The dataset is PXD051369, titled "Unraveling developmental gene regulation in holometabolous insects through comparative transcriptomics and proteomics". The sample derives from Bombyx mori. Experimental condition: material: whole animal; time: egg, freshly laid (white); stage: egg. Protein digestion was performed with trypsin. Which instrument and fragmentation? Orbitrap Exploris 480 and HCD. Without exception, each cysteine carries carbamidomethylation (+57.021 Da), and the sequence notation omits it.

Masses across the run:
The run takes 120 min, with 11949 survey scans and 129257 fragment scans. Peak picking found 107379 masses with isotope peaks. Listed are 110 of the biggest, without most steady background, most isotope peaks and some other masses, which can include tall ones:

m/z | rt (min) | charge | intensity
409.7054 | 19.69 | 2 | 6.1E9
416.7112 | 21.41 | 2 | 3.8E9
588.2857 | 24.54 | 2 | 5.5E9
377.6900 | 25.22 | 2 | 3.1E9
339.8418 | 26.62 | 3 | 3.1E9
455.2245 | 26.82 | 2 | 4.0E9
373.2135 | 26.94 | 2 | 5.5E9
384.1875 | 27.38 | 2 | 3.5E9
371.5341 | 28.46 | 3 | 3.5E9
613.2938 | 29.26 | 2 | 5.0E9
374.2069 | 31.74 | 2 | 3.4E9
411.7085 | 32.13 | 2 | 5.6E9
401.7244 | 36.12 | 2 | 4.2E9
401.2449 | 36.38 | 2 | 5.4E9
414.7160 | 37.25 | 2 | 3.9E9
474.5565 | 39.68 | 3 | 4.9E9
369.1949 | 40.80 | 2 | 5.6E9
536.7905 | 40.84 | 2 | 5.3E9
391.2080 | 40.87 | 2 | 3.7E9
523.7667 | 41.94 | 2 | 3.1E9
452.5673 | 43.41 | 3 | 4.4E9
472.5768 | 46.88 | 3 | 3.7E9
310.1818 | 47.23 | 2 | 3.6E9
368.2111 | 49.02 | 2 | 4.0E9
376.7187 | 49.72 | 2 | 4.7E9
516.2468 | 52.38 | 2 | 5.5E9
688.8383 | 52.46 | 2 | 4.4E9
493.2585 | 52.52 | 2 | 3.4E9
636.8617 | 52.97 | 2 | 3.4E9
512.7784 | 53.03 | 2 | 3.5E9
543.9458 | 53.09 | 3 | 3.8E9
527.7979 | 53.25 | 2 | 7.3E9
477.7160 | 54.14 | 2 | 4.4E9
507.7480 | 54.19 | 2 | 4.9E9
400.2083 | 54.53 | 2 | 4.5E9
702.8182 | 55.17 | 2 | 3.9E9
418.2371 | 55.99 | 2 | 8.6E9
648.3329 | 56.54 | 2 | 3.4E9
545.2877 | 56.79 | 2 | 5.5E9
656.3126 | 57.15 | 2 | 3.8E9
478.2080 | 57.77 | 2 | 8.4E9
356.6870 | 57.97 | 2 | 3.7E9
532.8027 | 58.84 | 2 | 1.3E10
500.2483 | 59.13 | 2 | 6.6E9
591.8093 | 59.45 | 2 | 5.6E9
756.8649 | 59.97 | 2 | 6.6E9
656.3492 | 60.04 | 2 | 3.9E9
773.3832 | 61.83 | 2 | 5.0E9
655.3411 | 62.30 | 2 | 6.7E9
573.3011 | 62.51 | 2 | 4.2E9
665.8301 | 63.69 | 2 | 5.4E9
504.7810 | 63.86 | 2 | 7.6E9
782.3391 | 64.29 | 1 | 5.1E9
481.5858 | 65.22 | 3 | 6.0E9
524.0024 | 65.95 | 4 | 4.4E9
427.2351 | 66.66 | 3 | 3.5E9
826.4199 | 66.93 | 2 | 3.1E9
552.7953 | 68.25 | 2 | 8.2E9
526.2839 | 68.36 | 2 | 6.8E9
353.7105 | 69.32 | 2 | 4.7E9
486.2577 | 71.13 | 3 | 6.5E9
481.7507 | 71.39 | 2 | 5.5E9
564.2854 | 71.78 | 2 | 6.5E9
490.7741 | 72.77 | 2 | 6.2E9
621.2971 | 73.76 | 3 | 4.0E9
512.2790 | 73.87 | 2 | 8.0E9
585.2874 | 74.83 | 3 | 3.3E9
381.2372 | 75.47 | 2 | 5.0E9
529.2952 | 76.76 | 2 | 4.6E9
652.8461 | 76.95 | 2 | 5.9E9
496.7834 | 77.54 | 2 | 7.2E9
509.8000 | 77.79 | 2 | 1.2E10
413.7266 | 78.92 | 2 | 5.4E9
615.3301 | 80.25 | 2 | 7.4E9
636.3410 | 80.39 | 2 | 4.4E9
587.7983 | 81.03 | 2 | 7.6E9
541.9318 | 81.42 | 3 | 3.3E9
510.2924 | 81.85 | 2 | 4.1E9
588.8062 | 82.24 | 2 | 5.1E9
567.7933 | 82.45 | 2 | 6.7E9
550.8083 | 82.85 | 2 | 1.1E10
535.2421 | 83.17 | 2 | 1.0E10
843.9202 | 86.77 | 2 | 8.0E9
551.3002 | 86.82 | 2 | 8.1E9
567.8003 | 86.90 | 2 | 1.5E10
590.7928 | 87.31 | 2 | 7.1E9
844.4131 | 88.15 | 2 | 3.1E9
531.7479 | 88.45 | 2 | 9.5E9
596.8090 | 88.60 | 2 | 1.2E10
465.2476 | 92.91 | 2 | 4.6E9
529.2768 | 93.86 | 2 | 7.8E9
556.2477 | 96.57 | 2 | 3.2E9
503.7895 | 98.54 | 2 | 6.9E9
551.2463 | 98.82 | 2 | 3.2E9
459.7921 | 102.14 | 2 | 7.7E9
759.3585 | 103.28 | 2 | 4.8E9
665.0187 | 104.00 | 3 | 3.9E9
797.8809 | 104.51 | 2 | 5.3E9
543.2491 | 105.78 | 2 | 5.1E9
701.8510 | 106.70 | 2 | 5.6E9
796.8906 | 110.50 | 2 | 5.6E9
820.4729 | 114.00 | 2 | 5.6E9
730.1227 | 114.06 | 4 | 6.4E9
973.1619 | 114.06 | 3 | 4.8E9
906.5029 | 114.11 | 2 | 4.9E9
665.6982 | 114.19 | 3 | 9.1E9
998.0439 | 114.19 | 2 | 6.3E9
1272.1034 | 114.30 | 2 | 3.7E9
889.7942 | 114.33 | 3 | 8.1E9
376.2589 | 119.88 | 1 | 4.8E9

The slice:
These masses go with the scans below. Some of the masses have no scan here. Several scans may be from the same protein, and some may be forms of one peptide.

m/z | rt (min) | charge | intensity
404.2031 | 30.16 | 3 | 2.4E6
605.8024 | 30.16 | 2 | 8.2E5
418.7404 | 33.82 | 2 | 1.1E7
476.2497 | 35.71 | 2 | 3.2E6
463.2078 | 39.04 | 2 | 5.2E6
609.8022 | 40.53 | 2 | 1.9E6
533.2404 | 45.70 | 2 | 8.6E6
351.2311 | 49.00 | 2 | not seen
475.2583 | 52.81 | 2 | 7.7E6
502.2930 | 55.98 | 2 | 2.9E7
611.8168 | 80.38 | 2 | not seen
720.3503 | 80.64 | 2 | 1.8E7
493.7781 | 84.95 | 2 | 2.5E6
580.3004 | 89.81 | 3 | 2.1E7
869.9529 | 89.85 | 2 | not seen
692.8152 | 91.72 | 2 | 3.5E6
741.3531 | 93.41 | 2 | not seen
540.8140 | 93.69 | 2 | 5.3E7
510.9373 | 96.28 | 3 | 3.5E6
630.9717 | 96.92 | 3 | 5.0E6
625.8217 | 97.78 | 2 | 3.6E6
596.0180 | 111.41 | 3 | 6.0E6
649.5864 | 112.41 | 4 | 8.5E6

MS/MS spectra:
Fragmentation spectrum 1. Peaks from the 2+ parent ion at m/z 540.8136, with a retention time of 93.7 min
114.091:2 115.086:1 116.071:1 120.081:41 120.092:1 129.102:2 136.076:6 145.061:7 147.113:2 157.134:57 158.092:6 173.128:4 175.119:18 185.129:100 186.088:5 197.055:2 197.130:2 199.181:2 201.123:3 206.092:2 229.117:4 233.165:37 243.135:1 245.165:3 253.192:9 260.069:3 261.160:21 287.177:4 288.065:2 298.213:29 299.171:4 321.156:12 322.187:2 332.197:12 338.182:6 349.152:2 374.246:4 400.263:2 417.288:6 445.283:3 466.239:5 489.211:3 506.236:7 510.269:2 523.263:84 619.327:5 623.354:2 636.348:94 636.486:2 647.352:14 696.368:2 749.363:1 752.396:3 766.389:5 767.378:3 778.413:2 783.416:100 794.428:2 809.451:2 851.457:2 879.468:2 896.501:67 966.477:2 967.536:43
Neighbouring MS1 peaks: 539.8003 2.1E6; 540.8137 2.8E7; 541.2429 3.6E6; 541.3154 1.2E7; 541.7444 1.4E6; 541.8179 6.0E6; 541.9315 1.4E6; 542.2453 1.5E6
Matches: {"IALFIGQYR": 0.99}
From: Serpin-2 (692573, Q9NGS0)
Peak annotations: 175.119 [y1], 338.182 [y2], 466.239 [y3], 523.263 [y4], 636.348 [y5], 783.416 [y6], 896.501 [y7], 967.536 [y8], 185.129 [b2], 298.213 [b3], 445.283 [b4], 158.092 [y1-NH3], 321.156 [y2-NH3], 506.236 [y4-NH3], 766.389 [y6-NH3], 879.468 [y7-NH3], 157.134 [a2], 417.288 [a4], 186.088 [internal-GQ], 233.165 [internal-LF-CO], 261.160 [internal-LF], 299.171 [internal-IGQ], 332.197 [internal-ALF], 349.152 [internal-GQY], 374.246 [internal-LFI], 120.081 [imm(F)], 136.076 [imm(Y)]

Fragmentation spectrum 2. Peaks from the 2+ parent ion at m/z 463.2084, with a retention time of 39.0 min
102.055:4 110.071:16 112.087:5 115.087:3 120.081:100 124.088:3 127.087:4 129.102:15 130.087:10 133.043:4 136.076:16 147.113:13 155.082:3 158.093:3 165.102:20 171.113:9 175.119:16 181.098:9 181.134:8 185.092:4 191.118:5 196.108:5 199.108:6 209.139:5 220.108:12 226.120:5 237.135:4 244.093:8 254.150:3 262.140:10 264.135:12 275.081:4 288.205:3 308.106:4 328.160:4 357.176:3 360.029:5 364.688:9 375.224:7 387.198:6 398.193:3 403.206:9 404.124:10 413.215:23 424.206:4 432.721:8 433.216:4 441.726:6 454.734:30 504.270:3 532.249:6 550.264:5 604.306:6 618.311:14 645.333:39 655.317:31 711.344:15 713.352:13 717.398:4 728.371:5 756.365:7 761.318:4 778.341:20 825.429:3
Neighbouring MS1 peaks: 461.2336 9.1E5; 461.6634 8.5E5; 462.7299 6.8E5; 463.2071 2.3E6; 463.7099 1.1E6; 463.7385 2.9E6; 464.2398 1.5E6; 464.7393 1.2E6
Matches: {"FCNELDK": 0.99}
From: Serpin-2 (692573, Q9NGS0)
Peak annotations: 147.113 [y1], 262.140 [y2], 375.224 [y3], 504.270 [y4], 618.311 [y5], 778.341 [y6], 308.106 [b2], 129.102 [y1-H2O], 130.087 [y1-NH3], 761.318 [y6-NH3], 357.176 [internal-NEL], 404.124 [internal-CNE], 102.055 [imm(E)], 120.081 [imm(F)], 133.043 [imm(C(cam))]

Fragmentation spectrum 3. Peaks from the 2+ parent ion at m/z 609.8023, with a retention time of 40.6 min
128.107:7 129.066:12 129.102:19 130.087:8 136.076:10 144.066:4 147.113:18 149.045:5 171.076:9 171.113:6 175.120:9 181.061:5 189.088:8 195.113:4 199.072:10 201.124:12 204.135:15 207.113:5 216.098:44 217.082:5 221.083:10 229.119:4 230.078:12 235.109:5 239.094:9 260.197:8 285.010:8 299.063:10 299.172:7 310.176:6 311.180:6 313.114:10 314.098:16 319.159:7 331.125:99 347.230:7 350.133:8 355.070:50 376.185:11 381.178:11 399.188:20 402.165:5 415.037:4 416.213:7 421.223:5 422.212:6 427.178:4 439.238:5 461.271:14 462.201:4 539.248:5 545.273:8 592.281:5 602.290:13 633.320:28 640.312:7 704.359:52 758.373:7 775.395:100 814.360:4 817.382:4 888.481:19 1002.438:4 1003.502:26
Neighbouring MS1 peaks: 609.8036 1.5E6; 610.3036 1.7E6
Matches: {"TNDIAAGDNSLK": 0.99}
From: Exuperantia (692812, Q2F6A0)
Peak annotations: 147.113 [y1], 260.197 [y2], 347.230 [y3], 461.271 [y4], 633.320 [y6], 704.359 [y7], 775.395 [y8], 888.481 [y9], 1003.502 [y10], 216.098 [b2], 331.125 [b3], 129.102 [y1-H2O], 130.087 [y1-NH3], 758.373 [y8-NH3], 199.072 [b2-NH3], 313.114 [b3-H2O], 314.098 [b3-NH3], 427.178 [b4-NH3], 129.066 [internal-AG], 201.124 [internal-SL], 229.119 [internal-DI], 230.078 [internal-ND]

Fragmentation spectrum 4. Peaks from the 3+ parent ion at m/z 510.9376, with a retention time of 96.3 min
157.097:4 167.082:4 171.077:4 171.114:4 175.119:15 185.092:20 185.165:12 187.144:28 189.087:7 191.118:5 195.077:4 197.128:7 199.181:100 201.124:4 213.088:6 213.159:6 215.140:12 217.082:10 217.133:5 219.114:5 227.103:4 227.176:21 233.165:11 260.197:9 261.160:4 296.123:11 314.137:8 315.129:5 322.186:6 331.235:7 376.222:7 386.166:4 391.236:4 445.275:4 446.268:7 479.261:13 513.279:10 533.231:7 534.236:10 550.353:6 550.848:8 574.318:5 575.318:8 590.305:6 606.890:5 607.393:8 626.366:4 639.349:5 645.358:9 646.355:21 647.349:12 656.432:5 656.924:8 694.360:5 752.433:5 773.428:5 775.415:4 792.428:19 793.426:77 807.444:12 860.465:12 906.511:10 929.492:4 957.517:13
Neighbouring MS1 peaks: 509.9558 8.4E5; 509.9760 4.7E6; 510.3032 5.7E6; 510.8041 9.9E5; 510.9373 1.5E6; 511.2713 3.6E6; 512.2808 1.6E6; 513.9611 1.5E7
Matches: {"DPTLFPSFIHTQK": 0.99}
From: Catalase (CAT, Q68AP5)
Peak annotations: 376.222 [y3], 513.279 [y4], 626.366 [y5], 773.428 [y6], 860.465 [y7], 957.517 [y8], 479.261 [y8^2], 213.088 [b2], 314.137 [b3], 195.077 [b2-H2O], 296.123 [b3-H2O], 185.092 [a2]
Probably co-isolated: LIFAENAIK (2+, m/z 509.80): 227.176 [b2], 260.197 [y2], 331.235 [y3], 445.275 [y4], 574.318 [y5], 645.358 [y6], 792.428 [y7]

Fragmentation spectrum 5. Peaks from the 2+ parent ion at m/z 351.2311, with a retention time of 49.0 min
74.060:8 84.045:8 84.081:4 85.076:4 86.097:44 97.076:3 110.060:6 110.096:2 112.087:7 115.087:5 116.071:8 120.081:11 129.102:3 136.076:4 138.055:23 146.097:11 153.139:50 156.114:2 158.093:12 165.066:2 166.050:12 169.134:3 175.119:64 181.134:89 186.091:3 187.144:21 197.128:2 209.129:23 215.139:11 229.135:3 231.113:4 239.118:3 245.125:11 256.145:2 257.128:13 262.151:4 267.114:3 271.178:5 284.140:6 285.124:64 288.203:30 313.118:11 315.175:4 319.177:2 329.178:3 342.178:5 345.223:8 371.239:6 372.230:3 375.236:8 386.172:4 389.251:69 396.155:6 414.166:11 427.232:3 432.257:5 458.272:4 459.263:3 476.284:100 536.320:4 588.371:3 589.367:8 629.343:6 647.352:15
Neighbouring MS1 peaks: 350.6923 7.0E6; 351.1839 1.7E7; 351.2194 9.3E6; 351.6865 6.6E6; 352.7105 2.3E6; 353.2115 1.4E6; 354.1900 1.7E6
Matches: unidentified

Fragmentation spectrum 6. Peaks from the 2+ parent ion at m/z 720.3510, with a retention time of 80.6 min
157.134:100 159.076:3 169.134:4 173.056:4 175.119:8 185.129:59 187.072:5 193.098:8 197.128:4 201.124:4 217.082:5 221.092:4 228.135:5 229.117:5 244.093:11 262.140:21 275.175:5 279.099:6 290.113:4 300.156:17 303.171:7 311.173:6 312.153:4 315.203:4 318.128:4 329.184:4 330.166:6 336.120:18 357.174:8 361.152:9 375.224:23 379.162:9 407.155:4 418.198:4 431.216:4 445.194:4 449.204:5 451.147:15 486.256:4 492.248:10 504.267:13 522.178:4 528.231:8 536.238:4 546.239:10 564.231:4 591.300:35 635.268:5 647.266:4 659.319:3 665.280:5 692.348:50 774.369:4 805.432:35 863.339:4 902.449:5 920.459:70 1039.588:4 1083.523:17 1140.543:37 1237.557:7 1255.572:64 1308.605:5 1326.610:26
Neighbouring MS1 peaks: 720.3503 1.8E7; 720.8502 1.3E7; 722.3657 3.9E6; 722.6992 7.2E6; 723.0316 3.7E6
Matches: {"LADGYDLTSELDK": 0.99}
From: Serpin-2 (692573, Q9NGS0)
Peak annotations: 262.140 [y2], 375.224 [y3], 504.267 [y4], 591.300 [y5], 692.348 [y6], 805.432 [y7], 920.459 [y8], 1083.523 [y9], 1140.543 [y10], 1255.572 [y11], 1326.610 [y12], 185.129 [b2], 300.156 [b3], 357.174 [b4], 635.268 [b6], 486.256 [y4-H2O], 902.449 [y8-H2O], 1237.557 [y11-H2O], 1308.605 [y12-H2O], 157.134 [a2], 329.184 [a4], 159.076 [internal-AD-CO], 173.056 [internal-DG], 187.072 [internal-AD], 193.098 [internal-GY-CO], 201.124 [internal-DL-CO], 217.082 [internal-SE], 221.092 [internal-GY], 229.117 [internal-DL], 244.093 [internal-ADG], 279.099 [internal-YD], 312.153 [internal-DLT-H2O], 318.128 [internal-TSE], 330.166 [internal-DLT], 336.120 [internal-DGY], 407.155 [internal-ADGY], 431.216 [internal-LTSE], 445.194 [internal-SELD], 449.204 [internal-GYDL], 451.147 [internal-DGYD]

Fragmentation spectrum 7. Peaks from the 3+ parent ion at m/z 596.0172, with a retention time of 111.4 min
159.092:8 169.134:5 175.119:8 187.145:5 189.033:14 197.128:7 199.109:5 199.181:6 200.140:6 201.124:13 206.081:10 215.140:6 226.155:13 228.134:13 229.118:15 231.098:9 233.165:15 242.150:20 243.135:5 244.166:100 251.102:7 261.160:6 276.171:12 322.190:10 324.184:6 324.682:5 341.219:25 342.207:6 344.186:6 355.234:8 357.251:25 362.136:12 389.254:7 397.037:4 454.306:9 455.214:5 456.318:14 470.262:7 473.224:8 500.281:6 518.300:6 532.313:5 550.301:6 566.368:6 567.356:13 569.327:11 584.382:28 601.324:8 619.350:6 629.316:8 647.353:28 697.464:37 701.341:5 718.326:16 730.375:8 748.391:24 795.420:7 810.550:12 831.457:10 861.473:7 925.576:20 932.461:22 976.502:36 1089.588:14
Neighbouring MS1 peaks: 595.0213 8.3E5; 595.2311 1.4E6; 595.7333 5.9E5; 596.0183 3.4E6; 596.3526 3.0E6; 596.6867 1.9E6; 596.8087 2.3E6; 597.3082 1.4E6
Matches: {"FKIETEIDLLQVLPK": 0.99}
From: Serpin-2 (692573, Q9NGS0)
Peak annotations: 244.166 [y2], 357.251 [y3], 456.318 [y4], 584.382 [y5], 697.464 [y6], 810.550 [y7], 925.576 [y8], 276.171 [b2], 389.254 [b3], 518.300 [b4], 619.350 [b5], 748.391 [b6], 861.473 [b7], 976.502 [b8], 1089.588 [b9], 226.155 [y2-H2O], 567.356 [y5-NH3], 730.375 [b6-H2O], 200.140 [internal-QV-CO], 201.124 [internal-ID-CO], 215.140 [internal-IE-CO], 228.134 [internal-QV], 229.118 [internal-ID], 231.098 [internal-ET], 242.150 [internal-LQ], 243.135 [internal-IE], 341.219 [internal-LQV], 355.234 [internal-LLQ], 454.306 [internal-LLQV], 470.262 [internal-DLLQ], 473.224 [internal-IETE]

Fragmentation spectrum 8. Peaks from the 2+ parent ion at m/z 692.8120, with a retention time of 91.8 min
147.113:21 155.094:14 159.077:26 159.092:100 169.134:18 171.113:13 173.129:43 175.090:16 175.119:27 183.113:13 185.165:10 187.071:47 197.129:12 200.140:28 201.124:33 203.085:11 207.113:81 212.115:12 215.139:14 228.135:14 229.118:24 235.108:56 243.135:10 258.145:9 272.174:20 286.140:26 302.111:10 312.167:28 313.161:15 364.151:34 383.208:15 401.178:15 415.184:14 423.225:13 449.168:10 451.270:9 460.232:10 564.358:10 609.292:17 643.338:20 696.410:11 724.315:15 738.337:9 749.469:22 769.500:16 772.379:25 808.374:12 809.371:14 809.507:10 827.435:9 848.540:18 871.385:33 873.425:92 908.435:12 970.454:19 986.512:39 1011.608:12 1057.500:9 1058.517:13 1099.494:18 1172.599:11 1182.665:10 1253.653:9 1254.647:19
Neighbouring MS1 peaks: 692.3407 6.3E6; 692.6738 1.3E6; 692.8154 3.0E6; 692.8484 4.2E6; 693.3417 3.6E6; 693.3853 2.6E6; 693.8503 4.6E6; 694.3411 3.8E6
Matches: {"DAVEVFDADFEK": 0.90}
From: Serpin-2 (692573, Q9NGS0)
Peak annotations: 147.113 [y1], 423.225 [y3], 609.292 [y5], 724.315 [y6], 871.385 [y7], 970.454 [y8], 1099.494 [y9], 187.071 [b2], 286.140 [b3], 415.184 [b4], 159.077 [a2], 258.145 [a3]

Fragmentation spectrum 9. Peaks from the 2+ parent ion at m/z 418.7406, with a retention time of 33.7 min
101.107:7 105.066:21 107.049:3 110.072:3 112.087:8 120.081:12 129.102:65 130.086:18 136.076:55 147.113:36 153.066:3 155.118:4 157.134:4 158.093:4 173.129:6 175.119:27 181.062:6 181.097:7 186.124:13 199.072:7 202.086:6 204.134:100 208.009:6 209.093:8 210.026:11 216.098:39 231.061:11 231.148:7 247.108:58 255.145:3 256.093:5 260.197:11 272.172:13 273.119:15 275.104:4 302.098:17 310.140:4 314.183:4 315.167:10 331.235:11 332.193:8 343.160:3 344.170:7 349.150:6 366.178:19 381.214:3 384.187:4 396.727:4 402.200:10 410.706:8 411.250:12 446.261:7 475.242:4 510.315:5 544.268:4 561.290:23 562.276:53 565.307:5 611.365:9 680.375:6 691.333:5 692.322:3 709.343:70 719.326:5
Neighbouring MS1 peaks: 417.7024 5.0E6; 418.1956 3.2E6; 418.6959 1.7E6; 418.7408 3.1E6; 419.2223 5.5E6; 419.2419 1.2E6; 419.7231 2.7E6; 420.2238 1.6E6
Matches: {"Q[Ammonia-loss]PTVRPR": 0.40, "other": 0.60}
From: Exuperantia (692812, Q2F6A0), if the peptide is right
Peak annotations: 175.119 [y1], 272.172 [y2], 209.093 [b2], 310.140 [b3], 565.307 [b5], 158.093 [y1-NH3], 255.145 [y2-NH3], 411.250 [y3-NH3], 510.315 [y4-NH3], 611.365 [y5-NH3], 181.097 [a2], 112.087 [imm(R-NH3)]

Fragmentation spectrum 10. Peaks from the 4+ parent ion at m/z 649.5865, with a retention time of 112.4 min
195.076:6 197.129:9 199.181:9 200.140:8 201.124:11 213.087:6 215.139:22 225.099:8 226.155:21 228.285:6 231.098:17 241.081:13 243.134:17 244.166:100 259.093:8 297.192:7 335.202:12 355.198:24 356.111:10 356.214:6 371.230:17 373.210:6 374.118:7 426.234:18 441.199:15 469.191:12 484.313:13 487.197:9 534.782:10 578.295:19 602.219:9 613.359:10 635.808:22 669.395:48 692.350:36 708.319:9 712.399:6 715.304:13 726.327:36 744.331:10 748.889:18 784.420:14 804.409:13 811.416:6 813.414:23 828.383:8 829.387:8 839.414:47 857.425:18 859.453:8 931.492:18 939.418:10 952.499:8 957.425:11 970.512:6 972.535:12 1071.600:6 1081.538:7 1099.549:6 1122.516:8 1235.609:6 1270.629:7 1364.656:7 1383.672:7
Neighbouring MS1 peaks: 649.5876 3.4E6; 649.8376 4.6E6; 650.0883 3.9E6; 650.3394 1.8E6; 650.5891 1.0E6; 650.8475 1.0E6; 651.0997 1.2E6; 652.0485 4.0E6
Matches: {"EEDIKELIEILDSHFDPAKEPK": 0.99}
From: Exuperantia (692812, Q2F6A0)
Peak annotations: 244.166 [y2], 373.210 [y3], 669.395 [y6], 335.202 [y6^2], 784.420 [y7], 931.492 [y8], 534.782 [y9^2], 578.295 [y10^2], 635.808 [y11^2], 692.350 [y12^2], 748.889 [y13^2], 813.414 [y14^2], 259.093 [b2], 374.118 [b3], 487.197 [b4], 744.331 [b6], 857.425 [b7], 970.512 [b8], 1099.549 [b9], 226.155 [y2-H2O], 355.198 [y3-H2O], 804.409 [y14-H2O^2], 241.081 [b2-H2O], 356.111 [b3-H2O], 469.191 [b4-H2O], 726.327 [b6-H2O], 839.414 [b7-H2O], 952.499 [b8-H2O], 1081.538 [b9-H2O], 231.098 [a2], 200.140 [internal-AK], 213.087 [internal-DP], 215.139 [internal-EL-CO], 225.099 [internal-SH], 243.134 [internal-EL], 297.192 [internal-PAK], 371.230 [internal-IKE], 426.234 [internal-PAKE], 484.313 [internal-IKEL]

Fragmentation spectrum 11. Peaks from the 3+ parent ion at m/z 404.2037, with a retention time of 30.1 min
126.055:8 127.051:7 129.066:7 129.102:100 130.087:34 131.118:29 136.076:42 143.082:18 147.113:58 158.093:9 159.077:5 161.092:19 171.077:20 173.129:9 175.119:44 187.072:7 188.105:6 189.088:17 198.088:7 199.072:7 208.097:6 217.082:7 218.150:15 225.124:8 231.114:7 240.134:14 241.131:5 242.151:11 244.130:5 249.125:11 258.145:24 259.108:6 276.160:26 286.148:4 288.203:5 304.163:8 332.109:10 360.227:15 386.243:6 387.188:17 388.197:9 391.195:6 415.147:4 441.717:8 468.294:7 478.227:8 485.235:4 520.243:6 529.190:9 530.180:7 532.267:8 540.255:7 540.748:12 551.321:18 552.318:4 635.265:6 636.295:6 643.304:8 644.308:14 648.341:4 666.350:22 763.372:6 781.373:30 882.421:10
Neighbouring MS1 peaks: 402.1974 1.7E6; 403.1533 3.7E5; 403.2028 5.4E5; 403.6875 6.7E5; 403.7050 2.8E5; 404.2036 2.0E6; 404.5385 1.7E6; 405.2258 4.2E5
Matches: {"IQSTDDFKEK": 0.99}
From: Mitochondrial thioredoxin 2 (692981, Q2F5J9)
Peak annotations: 147.113 [y1], 276.160 [y2], 551.321 [y4], 666.350 [y5], 781.373 [y6], 391.195 [y6^2], 882.421 [y7], 441.717 [y7^2], 485.235 [y8^2], 242.151 [b2], 129.102 [y1-H2O], 130.087 [y1-NH3], 258.145 [y2-H2O], 386.243 [y3-H2O], 648.341 [y5-H2O], 763.372 [y6-H2O], 540.255 [y9-H2O^2], 540.748 [y9-NH3^2], 225.124 [b2-NH3], 332.109 [internal-TDD], 520.243 [internal-DFKE]

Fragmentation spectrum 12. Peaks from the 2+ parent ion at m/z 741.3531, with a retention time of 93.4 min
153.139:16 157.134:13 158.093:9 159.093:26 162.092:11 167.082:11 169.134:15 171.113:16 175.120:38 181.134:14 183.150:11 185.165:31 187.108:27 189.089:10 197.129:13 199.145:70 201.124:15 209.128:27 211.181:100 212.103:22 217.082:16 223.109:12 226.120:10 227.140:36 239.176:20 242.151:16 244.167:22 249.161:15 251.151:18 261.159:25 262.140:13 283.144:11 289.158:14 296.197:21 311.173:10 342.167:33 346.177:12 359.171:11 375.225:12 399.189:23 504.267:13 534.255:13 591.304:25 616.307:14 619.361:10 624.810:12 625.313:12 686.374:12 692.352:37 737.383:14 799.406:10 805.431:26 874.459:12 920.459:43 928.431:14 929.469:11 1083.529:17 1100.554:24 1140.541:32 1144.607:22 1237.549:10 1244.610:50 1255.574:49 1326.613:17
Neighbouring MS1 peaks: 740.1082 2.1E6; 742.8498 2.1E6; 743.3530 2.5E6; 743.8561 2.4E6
Relative to scan 6, this peptide measures about 42.00 Da heavier. Recurring here: that scan's y5, y6, y7, y8, y9, y10, y11 and y12. Moved by the same mass: that scan's b2 to 227.140, b3 to 342.167, b4 to 399.189.
Matches: {"[Acetyl]-LADGYDLTSELDK": 0.80, "other": 0.20}
From: Serpin-2 (692573, Q9NGS0), if the peptide is right
Peak annotations: 262.140 [y2], 375.225 [y3], 504.267 [y4], 591.304 [y5], 692.352 [y6], 805.431 [y7], 920.459 [y8], 1083.529 [y9], 1140.541 [y10], 1255.574 [y11], 1326.613 [y12], 227.140 [b2], 342.167 [b3], 399.189 [b4], 209.128 [b2-H2O], 199.145 [a2]

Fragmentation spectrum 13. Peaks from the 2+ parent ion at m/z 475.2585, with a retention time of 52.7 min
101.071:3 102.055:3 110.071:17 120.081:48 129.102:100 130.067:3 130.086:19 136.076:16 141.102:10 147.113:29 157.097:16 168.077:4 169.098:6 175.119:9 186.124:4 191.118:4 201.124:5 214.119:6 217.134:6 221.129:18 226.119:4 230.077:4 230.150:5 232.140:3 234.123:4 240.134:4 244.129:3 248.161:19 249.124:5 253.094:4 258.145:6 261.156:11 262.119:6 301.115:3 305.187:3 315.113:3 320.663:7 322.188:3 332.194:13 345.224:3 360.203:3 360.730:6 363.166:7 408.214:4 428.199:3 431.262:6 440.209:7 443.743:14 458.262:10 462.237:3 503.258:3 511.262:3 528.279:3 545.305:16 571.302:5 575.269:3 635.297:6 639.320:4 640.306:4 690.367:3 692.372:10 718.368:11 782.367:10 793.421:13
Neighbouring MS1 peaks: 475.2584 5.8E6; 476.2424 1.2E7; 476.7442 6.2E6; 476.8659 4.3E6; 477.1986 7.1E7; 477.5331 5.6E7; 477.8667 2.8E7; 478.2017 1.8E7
Matches: {"GVTFNVANK": 0.99}
From: Serpin-2 (692573, Q9NGS0)
Peak annotations: 147.113 [y1], 261.156 [y2], 332.194 [y3], 431.262 [y4], 545.305 [y5], 692.372 [y6], 793.421 [y7], 157.097 [b2], 258.145 [b3], 130.086 [y1-NH3], 244.129 [y2-NH3], 528.279 [y5-NH3], 240.134 [b3-H2O], 129.102 [a2], 230.150 [a3], 186.124 [internal-NV-CO], 201.124 [internal-VT], 214.119 [internal-NV], 221.129 [internal-TF-CO], 234.123 [internal-FN-CO], 249.124 [internal-TF], 262.119 [internal-FN], 363.166 [internal-TFN], 462.237 [internal-VTFN], 120.081 [imm(F)]

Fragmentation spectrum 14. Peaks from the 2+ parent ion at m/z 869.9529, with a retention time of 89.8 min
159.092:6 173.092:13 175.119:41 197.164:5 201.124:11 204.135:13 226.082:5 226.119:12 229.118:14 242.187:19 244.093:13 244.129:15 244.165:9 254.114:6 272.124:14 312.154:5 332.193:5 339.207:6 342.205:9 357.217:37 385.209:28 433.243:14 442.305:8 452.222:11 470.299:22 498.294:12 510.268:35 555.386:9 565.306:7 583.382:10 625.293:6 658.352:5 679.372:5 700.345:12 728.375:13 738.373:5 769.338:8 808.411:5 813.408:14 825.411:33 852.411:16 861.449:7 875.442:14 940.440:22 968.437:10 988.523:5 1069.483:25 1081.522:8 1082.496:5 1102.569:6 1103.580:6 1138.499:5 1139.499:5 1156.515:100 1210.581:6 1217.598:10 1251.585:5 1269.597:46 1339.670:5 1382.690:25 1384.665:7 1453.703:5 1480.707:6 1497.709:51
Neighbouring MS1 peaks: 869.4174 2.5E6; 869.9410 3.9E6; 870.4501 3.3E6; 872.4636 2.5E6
Matches: {"IKDLLSEDSLDSFTR": 0.90}
From: Serpin-2 (692573, Q9NGS0)
Peak annotations: 175.119 [y1], 510.268 [y4], 625.293 [y5], 738.373 [y6], 825.411 [y7], 940.440 [y8], 1069.483 [y9], 1156.515 [y10], 1269.597 [y11], 1382.690 [y12], 1497.709 [y13], 813.408 [y14^2], 242.187 [b2], 357.217 [b3], 470.299 [b4], 583.382 [b5], 1138.499 [y10-H2O], 1251.585 [y11-H2O], 339.207 [b3-H2O], 442.305 [a4], 555.386 [a5], 201.124 [internal-LS], 229.118 [internal-DL], 244.129 [internal-KD], 342.205 [internal-DLL], 1139.499 [y10-H2O M+1]

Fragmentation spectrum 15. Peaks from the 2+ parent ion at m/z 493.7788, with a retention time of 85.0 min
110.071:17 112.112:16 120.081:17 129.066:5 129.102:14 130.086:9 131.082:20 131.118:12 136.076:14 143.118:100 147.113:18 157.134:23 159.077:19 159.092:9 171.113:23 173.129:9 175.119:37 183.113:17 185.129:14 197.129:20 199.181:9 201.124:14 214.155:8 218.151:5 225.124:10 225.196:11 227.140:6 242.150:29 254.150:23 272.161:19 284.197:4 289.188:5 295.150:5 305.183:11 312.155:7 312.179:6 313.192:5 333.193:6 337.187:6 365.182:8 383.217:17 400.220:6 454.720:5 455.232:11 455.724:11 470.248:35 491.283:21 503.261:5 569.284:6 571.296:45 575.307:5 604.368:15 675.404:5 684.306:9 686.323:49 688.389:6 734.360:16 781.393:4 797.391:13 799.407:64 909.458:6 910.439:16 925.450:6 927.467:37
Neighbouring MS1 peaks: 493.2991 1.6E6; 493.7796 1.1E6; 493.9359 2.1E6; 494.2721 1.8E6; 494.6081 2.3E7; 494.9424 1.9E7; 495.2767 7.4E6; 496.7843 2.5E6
Matches: {"[Gln->pyro-Glu]-QLSALSVSAK": 0.90}
From: Exuperantia (692812, Q2F6A0)
Peak annotations: 147.113 [y1], 218.151 [y2], 305.183 [y3], 491.283 [y5], 604.368 [y6], 675.404 [y7], 225.124 [b2], 312.155 [b3], 129.102 [y1-H2O], 130.086 [y1-NH3], 201.124 [y2-NH3], 365.182 [b4-H2O], 197.129 [a2]

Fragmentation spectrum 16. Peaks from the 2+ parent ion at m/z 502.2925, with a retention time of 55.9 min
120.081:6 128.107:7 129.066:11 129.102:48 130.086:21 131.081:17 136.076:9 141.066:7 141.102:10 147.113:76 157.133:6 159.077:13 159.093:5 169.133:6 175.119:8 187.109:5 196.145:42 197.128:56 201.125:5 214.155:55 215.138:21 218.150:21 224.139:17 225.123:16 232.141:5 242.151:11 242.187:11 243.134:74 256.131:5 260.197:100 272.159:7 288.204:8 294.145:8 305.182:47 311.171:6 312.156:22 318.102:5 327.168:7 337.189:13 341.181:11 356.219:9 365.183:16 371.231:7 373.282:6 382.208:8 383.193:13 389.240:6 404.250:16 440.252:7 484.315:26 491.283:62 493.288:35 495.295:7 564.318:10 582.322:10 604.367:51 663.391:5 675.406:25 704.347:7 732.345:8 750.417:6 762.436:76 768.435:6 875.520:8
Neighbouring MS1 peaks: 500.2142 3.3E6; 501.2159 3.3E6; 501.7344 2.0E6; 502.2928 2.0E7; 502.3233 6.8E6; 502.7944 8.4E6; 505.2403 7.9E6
Relative to scan 15, this peptide measures about 17.03 Da heavier. Recurring here: scan 15's y1, y2, y3, y5, y6 and y7. Moved by the same mass: scan 15's b2 to 242.151.
Matches: {"QLSALSVSAK": 0.99}
From: Exuperantia (692812, Q2F6A0)
Peak annotations: 147.113 [y1], 218.150 [y2], 305.182 [y3], 404.250 [y4], 491.283 [y5], 604.367 [y6], 675.406 [y7], 762.436 [y8], 875.520 [y9], 242.151 [b2], 129.102 [y1-H2O], 130.086 [y1-NH3], 201.125 [y2-NH3], 224.139 [b2-H2O], 225.123 [b2-NH3], 311.171 [b3-H2O], 312.156 [b3-NH3], 382.208 [b4-H2O], 383.193 [b4-NH3], 495.295 [b5-H2O], 582.322 [b6-H2O], 214.155 [a2], 493.288 [p-H2O^2], 131.081 [internal-SA-CO], 141.066 [internal-SA-H2O], 159.077 [internal-SA], 187.109 [internal-SV], 272.159 [internal-LSA], 371.231 [internal-ALSV]

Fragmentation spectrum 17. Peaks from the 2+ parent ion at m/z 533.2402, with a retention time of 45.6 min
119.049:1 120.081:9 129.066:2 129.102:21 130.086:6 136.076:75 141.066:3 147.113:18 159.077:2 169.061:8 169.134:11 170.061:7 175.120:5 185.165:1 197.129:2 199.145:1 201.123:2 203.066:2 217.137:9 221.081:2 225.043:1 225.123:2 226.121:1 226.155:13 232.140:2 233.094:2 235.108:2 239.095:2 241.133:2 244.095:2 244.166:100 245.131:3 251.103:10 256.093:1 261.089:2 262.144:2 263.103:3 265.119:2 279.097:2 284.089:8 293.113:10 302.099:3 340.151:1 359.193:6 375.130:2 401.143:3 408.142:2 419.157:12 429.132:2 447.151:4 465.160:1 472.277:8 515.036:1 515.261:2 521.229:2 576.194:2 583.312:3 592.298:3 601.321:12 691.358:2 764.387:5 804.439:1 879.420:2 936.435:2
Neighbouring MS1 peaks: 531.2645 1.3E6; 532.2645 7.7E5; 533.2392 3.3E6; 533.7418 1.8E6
Matches: {"EGDYELDPK": 0.99}
From: Serpin-2 (692573, Q9NGS0)
Peak annotations: 147.113 [y1], 244.166 [y2], 359.193 [y3], 472.277 [y4], 601.321 [y5], 764.387 [y6], 879.420 [y7], 936.435 [y8], 302.099 [b3], 465.160 [b4], 129.102 [y1-H2O], 130.086 [y1-NH3], 226.155 [y2-H2O], 583.312 [y5-H2O], 169.061 [b2-H2O], 284.089 [b3-H2O], 447.151 [b4-H2O], 576.194 [b5-H2O], 159.077 [a2], 251.103 [internal-DY-CO], 265.119 [internal-YE-CO], 279.097 [internal-DY], 293.113 [internal-YE], 408.142 [internal-DYE], 521.229 [internal-DYEL], 136.076 [imm(Y)]

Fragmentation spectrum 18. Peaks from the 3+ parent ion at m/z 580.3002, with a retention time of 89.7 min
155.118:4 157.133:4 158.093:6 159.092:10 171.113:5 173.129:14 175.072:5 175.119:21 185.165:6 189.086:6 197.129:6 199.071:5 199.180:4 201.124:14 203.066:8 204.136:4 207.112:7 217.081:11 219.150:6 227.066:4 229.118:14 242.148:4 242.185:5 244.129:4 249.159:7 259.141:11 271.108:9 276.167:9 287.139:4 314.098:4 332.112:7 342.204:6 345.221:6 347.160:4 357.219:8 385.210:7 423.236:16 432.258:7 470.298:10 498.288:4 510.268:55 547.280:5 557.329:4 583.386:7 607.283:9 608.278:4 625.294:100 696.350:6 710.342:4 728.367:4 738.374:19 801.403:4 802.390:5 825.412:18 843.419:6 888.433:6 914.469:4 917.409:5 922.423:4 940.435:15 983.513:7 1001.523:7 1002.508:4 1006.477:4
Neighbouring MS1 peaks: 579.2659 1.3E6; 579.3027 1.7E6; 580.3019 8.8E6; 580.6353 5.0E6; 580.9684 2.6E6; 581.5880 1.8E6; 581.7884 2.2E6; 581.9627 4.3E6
The same neutral mass as scan 14, at another charge and at about the same time. The peaks in common include scan 14's b4, b5, y1, y4, y5, y6, y7 and y8.
Matches: {"IKDLLSEDSLDSFTR": 0.99}
From: Serpin-2 (692573, Q9NGS0)
Peak annotations: 175.119 [y1], 276.167 [y2], 423.236 [y3], 510.268 [y4], 625.294 [y5], 738.374 [y6], 825.412 [y7], 940.435 [y8], 242.185 [b2], 357.219 [b3], 470.298 [b4], 583.386 [b5], 914.469 [b8], 1001.523 [b9], 158.093 [y1-NH3], 259.141 [y2-NH3], 607.283 [y5-H2O], 608.278 [y5-NH3], 922.423 [y8-H2O], 983.513 [b9-H2O], 173.129 [internal-LS-CO], 175.072 [internal-DS-CO], 189.086 [internal-SE-CO], 199.071 [internal-SE-H2O], 201.124 [internal-LS], 203.066 [internal-DS], 217.081 [internal-SE], 229.118 [internal-DL], 244.129 [internal-KD], 314.098 [internal-SED-H2O], 332.112 [internal-SED], 342.204 [internal-DLL]

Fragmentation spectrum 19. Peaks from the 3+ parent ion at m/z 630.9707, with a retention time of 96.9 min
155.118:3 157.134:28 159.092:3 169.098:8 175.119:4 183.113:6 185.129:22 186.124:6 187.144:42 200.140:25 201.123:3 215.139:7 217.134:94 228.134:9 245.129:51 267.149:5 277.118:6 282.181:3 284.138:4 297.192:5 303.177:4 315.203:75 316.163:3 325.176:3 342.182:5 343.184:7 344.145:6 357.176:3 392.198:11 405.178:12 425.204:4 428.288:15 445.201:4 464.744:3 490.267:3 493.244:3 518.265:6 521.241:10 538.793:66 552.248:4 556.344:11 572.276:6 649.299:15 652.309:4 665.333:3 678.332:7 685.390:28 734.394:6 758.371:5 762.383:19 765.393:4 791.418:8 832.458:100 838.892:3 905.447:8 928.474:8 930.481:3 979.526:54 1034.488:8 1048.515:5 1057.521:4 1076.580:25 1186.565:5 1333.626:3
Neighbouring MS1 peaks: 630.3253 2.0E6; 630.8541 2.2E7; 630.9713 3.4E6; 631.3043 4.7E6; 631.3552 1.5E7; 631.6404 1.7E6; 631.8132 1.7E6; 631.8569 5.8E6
Matches: {"TLDDIFEEHLQNFNR": 0.90}
From: Endophilin-A (A0A8R2LXB7)
Peak annotations: 175.119 [y1], 678.332 [y5], 791.418 [y6], 928.474 [y7], 464.744 [y7^2], 1057.521 [y8], 1186.565 [y9], 1333.626 [y10], 838.892 [y13^2], 215.139 [b2], 445.201 [b4], 187.144 [a2]
Probably co-isolated: IAPFFEQLPAK (2+, m/z 630.85): 185.129 [b2], 282.181 [b3], 315.203 [y3], 428.288 [y4], 556.344 [y5], 685.390 [y6], 832.458 [y7], 979.526 [y8], 1076.580 [y9]

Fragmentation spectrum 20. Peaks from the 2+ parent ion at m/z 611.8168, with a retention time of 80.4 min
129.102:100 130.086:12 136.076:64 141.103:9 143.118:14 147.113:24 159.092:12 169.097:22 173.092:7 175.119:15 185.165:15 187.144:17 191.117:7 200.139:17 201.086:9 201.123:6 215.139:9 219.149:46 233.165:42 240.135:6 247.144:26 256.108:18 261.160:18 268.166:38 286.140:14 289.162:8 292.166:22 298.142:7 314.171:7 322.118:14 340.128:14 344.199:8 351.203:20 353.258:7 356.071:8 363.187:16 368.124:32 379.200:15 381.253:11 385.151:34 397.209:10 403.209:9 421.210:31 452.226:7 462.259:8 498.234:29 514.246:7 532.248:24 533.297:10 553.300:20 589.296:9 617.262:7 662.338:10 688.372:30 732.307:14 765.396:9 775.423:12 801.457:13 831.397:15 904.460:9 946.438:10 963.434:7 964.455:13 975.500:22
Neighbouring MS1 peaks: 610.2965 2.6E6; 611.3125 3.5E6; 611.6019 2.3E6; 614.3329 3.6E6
Matches: {"VFAELEAVTDK at M+1": 0.90}
From: Endophilin-A (A0A8R2LXB7)
Peak annotations: 147.113 [y1], 363.187 [y3], 462.259 [y4], 533.297 [y5], 662.338 [y6], 775.423 [y7], 904.460 [y8], 975.500 [y9], 247.144 [b2], 129.102 [y1-H2O], 130.086 [y1-NH3], 219.149 [a2]

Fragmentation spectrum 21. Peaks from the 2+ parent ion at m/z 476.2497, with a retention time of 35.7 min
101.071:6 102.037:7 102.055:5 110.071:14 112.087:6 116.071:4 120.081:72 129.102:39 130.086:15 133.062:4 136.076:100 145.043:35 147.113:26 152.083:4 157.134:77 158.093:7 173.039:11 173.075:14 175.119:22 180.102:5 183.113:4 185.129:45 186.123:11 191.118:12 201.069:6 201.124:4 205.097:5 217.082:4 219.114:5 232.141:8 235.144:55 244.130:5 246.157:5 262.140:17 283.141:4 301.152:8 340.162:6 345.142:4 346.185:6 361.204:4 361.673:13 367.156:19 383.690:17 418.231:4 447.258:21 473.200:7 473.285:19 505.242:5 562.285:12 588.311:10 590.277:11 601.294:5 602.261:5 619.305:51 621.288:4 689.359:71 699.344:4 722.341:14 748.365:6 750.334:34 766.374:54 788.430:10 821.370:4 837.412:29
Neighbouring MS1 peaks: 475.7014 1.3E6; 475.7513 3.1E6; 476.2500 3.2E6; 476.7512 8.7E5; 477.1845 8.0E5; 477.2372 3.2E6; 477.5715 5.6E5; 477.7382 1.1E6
Matches: {"YVTDQVAR": 0.95}
From: Cation efflux protein transmembrane domain-containing protein (101741721, A0A8R2ATV5)
Peak annotations: 175.119 [y1], 246.157 [y2], 473.285 [y4], 588.311 [y5], 689.359 [y6], 788.430 [y7], 158.093 [y1-NH3], 235.144 [a2], 345.142 [internal-TDQ], 101.071 [imm(Q)], 112.087 [imm(R-NH3)], 136.076 [imm(Y)]
Probably co-isolated: LAFGDGKDK (2+, m/z 475.75): 147.113 [y1], 185.129 [b2], 262.140 [y2], 447.258 [y4], 562.285 [y5], 619.305 [y6], 766.374 [y7], 837.412 [y8]

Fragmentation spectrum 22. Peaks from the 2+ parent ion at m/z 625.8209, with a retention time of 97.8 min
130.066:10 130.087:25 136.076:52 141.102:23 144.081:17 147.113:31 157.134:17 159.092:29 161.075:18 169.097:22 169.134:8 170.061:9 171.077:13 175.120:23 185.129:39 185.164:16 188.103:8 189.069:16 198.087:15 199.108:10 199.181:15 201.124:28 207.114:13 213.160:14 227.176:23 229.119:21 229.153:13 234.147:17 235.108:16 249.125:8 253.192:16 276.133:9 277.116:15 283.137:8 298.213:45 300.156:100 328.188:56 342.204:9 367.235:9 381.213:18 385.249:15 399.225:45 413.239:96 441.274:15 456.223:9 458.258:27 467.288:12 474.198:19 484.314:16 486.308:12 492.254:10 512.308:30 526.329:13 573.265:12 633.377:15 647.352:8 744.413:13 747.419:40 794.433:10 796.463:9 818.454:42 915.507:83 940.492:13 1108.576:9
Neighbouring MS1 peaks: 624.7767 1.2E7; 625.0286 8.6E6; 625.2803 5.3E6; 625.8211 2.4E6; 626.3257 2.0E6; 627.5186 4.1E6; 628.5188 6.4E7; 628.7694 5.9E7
Matches: {"GMFPANFTRPI": 0.99}
From: Endophilin-A (A0A8R2LXB7)
Peak annotations: 229.153 [y2], 385.249 [y3], 486.308 [y4], 633.377 [y5], 747.419 [y6], 818.454 [y7], 915.507 [y8], 458.258 [y8^2], 189.069 [b2], 161.075 [a2]

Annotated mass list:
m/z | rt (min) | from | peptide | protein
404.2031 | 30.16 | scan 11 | IQSTDDFKEK | Mitochondrial thioredoxin 2 (Q2F5J9)
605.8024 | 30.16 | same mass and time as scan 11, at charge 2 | IQSTDDFKEK | Mitochondrial thioredoxin 2 (Q2F5J9)
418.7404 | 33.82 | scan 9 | Q[Ammonia-loss]PTVRPR (only a guess) | Exuperantia (Q2F6A0), if the peptide is right
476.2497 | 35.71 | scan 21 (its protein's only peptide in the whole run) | YVTDQVAR | Cation efflux protein transmembrane domain-containing protein (A0A8R2ATV5) (rests on one peptide)
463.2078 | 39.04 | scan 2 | FCNELDK | Serpin-2 (Q9NGS0)
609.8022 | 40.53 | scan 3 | TNDIAAGDNSLK | Exuperantia (Q2F6A0)
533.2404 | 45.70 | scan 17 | EGDYELDPK | Serpin-2 (Q9NGS0)
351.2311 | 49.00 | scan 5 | not assigned | -
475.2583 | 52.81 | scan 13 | GVTFNVANK | Serpin-2 (Q9NGS0)
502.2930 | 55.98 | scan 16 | QLSALSVSAK | Exuperantia (Q2F6A0)
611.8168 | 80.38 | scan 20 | VFAELEAVTDK at M+1 | Endophilin-A (A0A8R2LXB7)
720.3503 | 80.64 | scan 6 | LADGYDLTSELDK | Serpin-2 (Q9NGS0)
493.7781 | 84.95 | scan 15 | [Gln->pyro-Glu]-QLSALSVSAK | Exuperantia (Q2F6A0)
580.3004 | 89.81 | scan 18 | IKDLLSEDSLDSFTR | Serpin-2 (Q9NGS0)
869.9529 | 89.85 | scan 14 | IKDLLSEDSLDSFTR | Serpin-2 (Q9NGS0)
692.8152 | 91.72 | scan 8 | DAVEVFDADFEK | Serpin-2 (Q9NGS0)
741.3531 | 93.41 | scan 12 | [Acetyl]-LADGYDLTSELDK (uncertain) | Serpin-2 (Q9NGS0), if the peptide is right
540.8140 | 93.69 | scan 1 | IALFIGQYR | Serpin-2 (Q9NGS0)
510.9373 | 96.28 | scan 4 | DPTLFPSFIHTQK | CAT
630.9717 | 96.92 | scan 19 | TLDDIFEEHLQNFNR | Endophilin-A (A0A8R2LXB7)
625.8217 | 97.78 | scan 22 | GMFPANFTRPI | Endophilin-A (A0A8R2LXB7)
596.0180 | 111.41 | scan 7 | FKIETEIDLLQVLPK | Serpin-2 (Q9NGS0)
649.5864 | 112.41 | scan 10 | EEDIKELIEILDSHFDPAKEPK | Exuperantia (Q2F6A0)

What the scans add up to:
- Scans 1, 2, 6, 7, 8, 13, 14, 17 and 18: 8 peptides of Serpin-2 (692573, Q9NGS0). These scans cover residues 17-23, 81-89, 94-102, 106-117, 142-156, 244-256, 269-283 and 363-371 of its 374 residues. Scan 12 may belong here too.
- Scans 3, 10, 15 and 16: 3 peptides of Exuperantia (692812, Q2F6A0). These scans cover residues 320-351 and 394-405 of its 413 residues. Scan 9 may belong here too.
- Scans 19, 20 and 22: 3 peptides of Endophilin-A (A0A8R2LXB7). These scans cover residues 34-48, 225-235 and 483-493 of its 493 residues.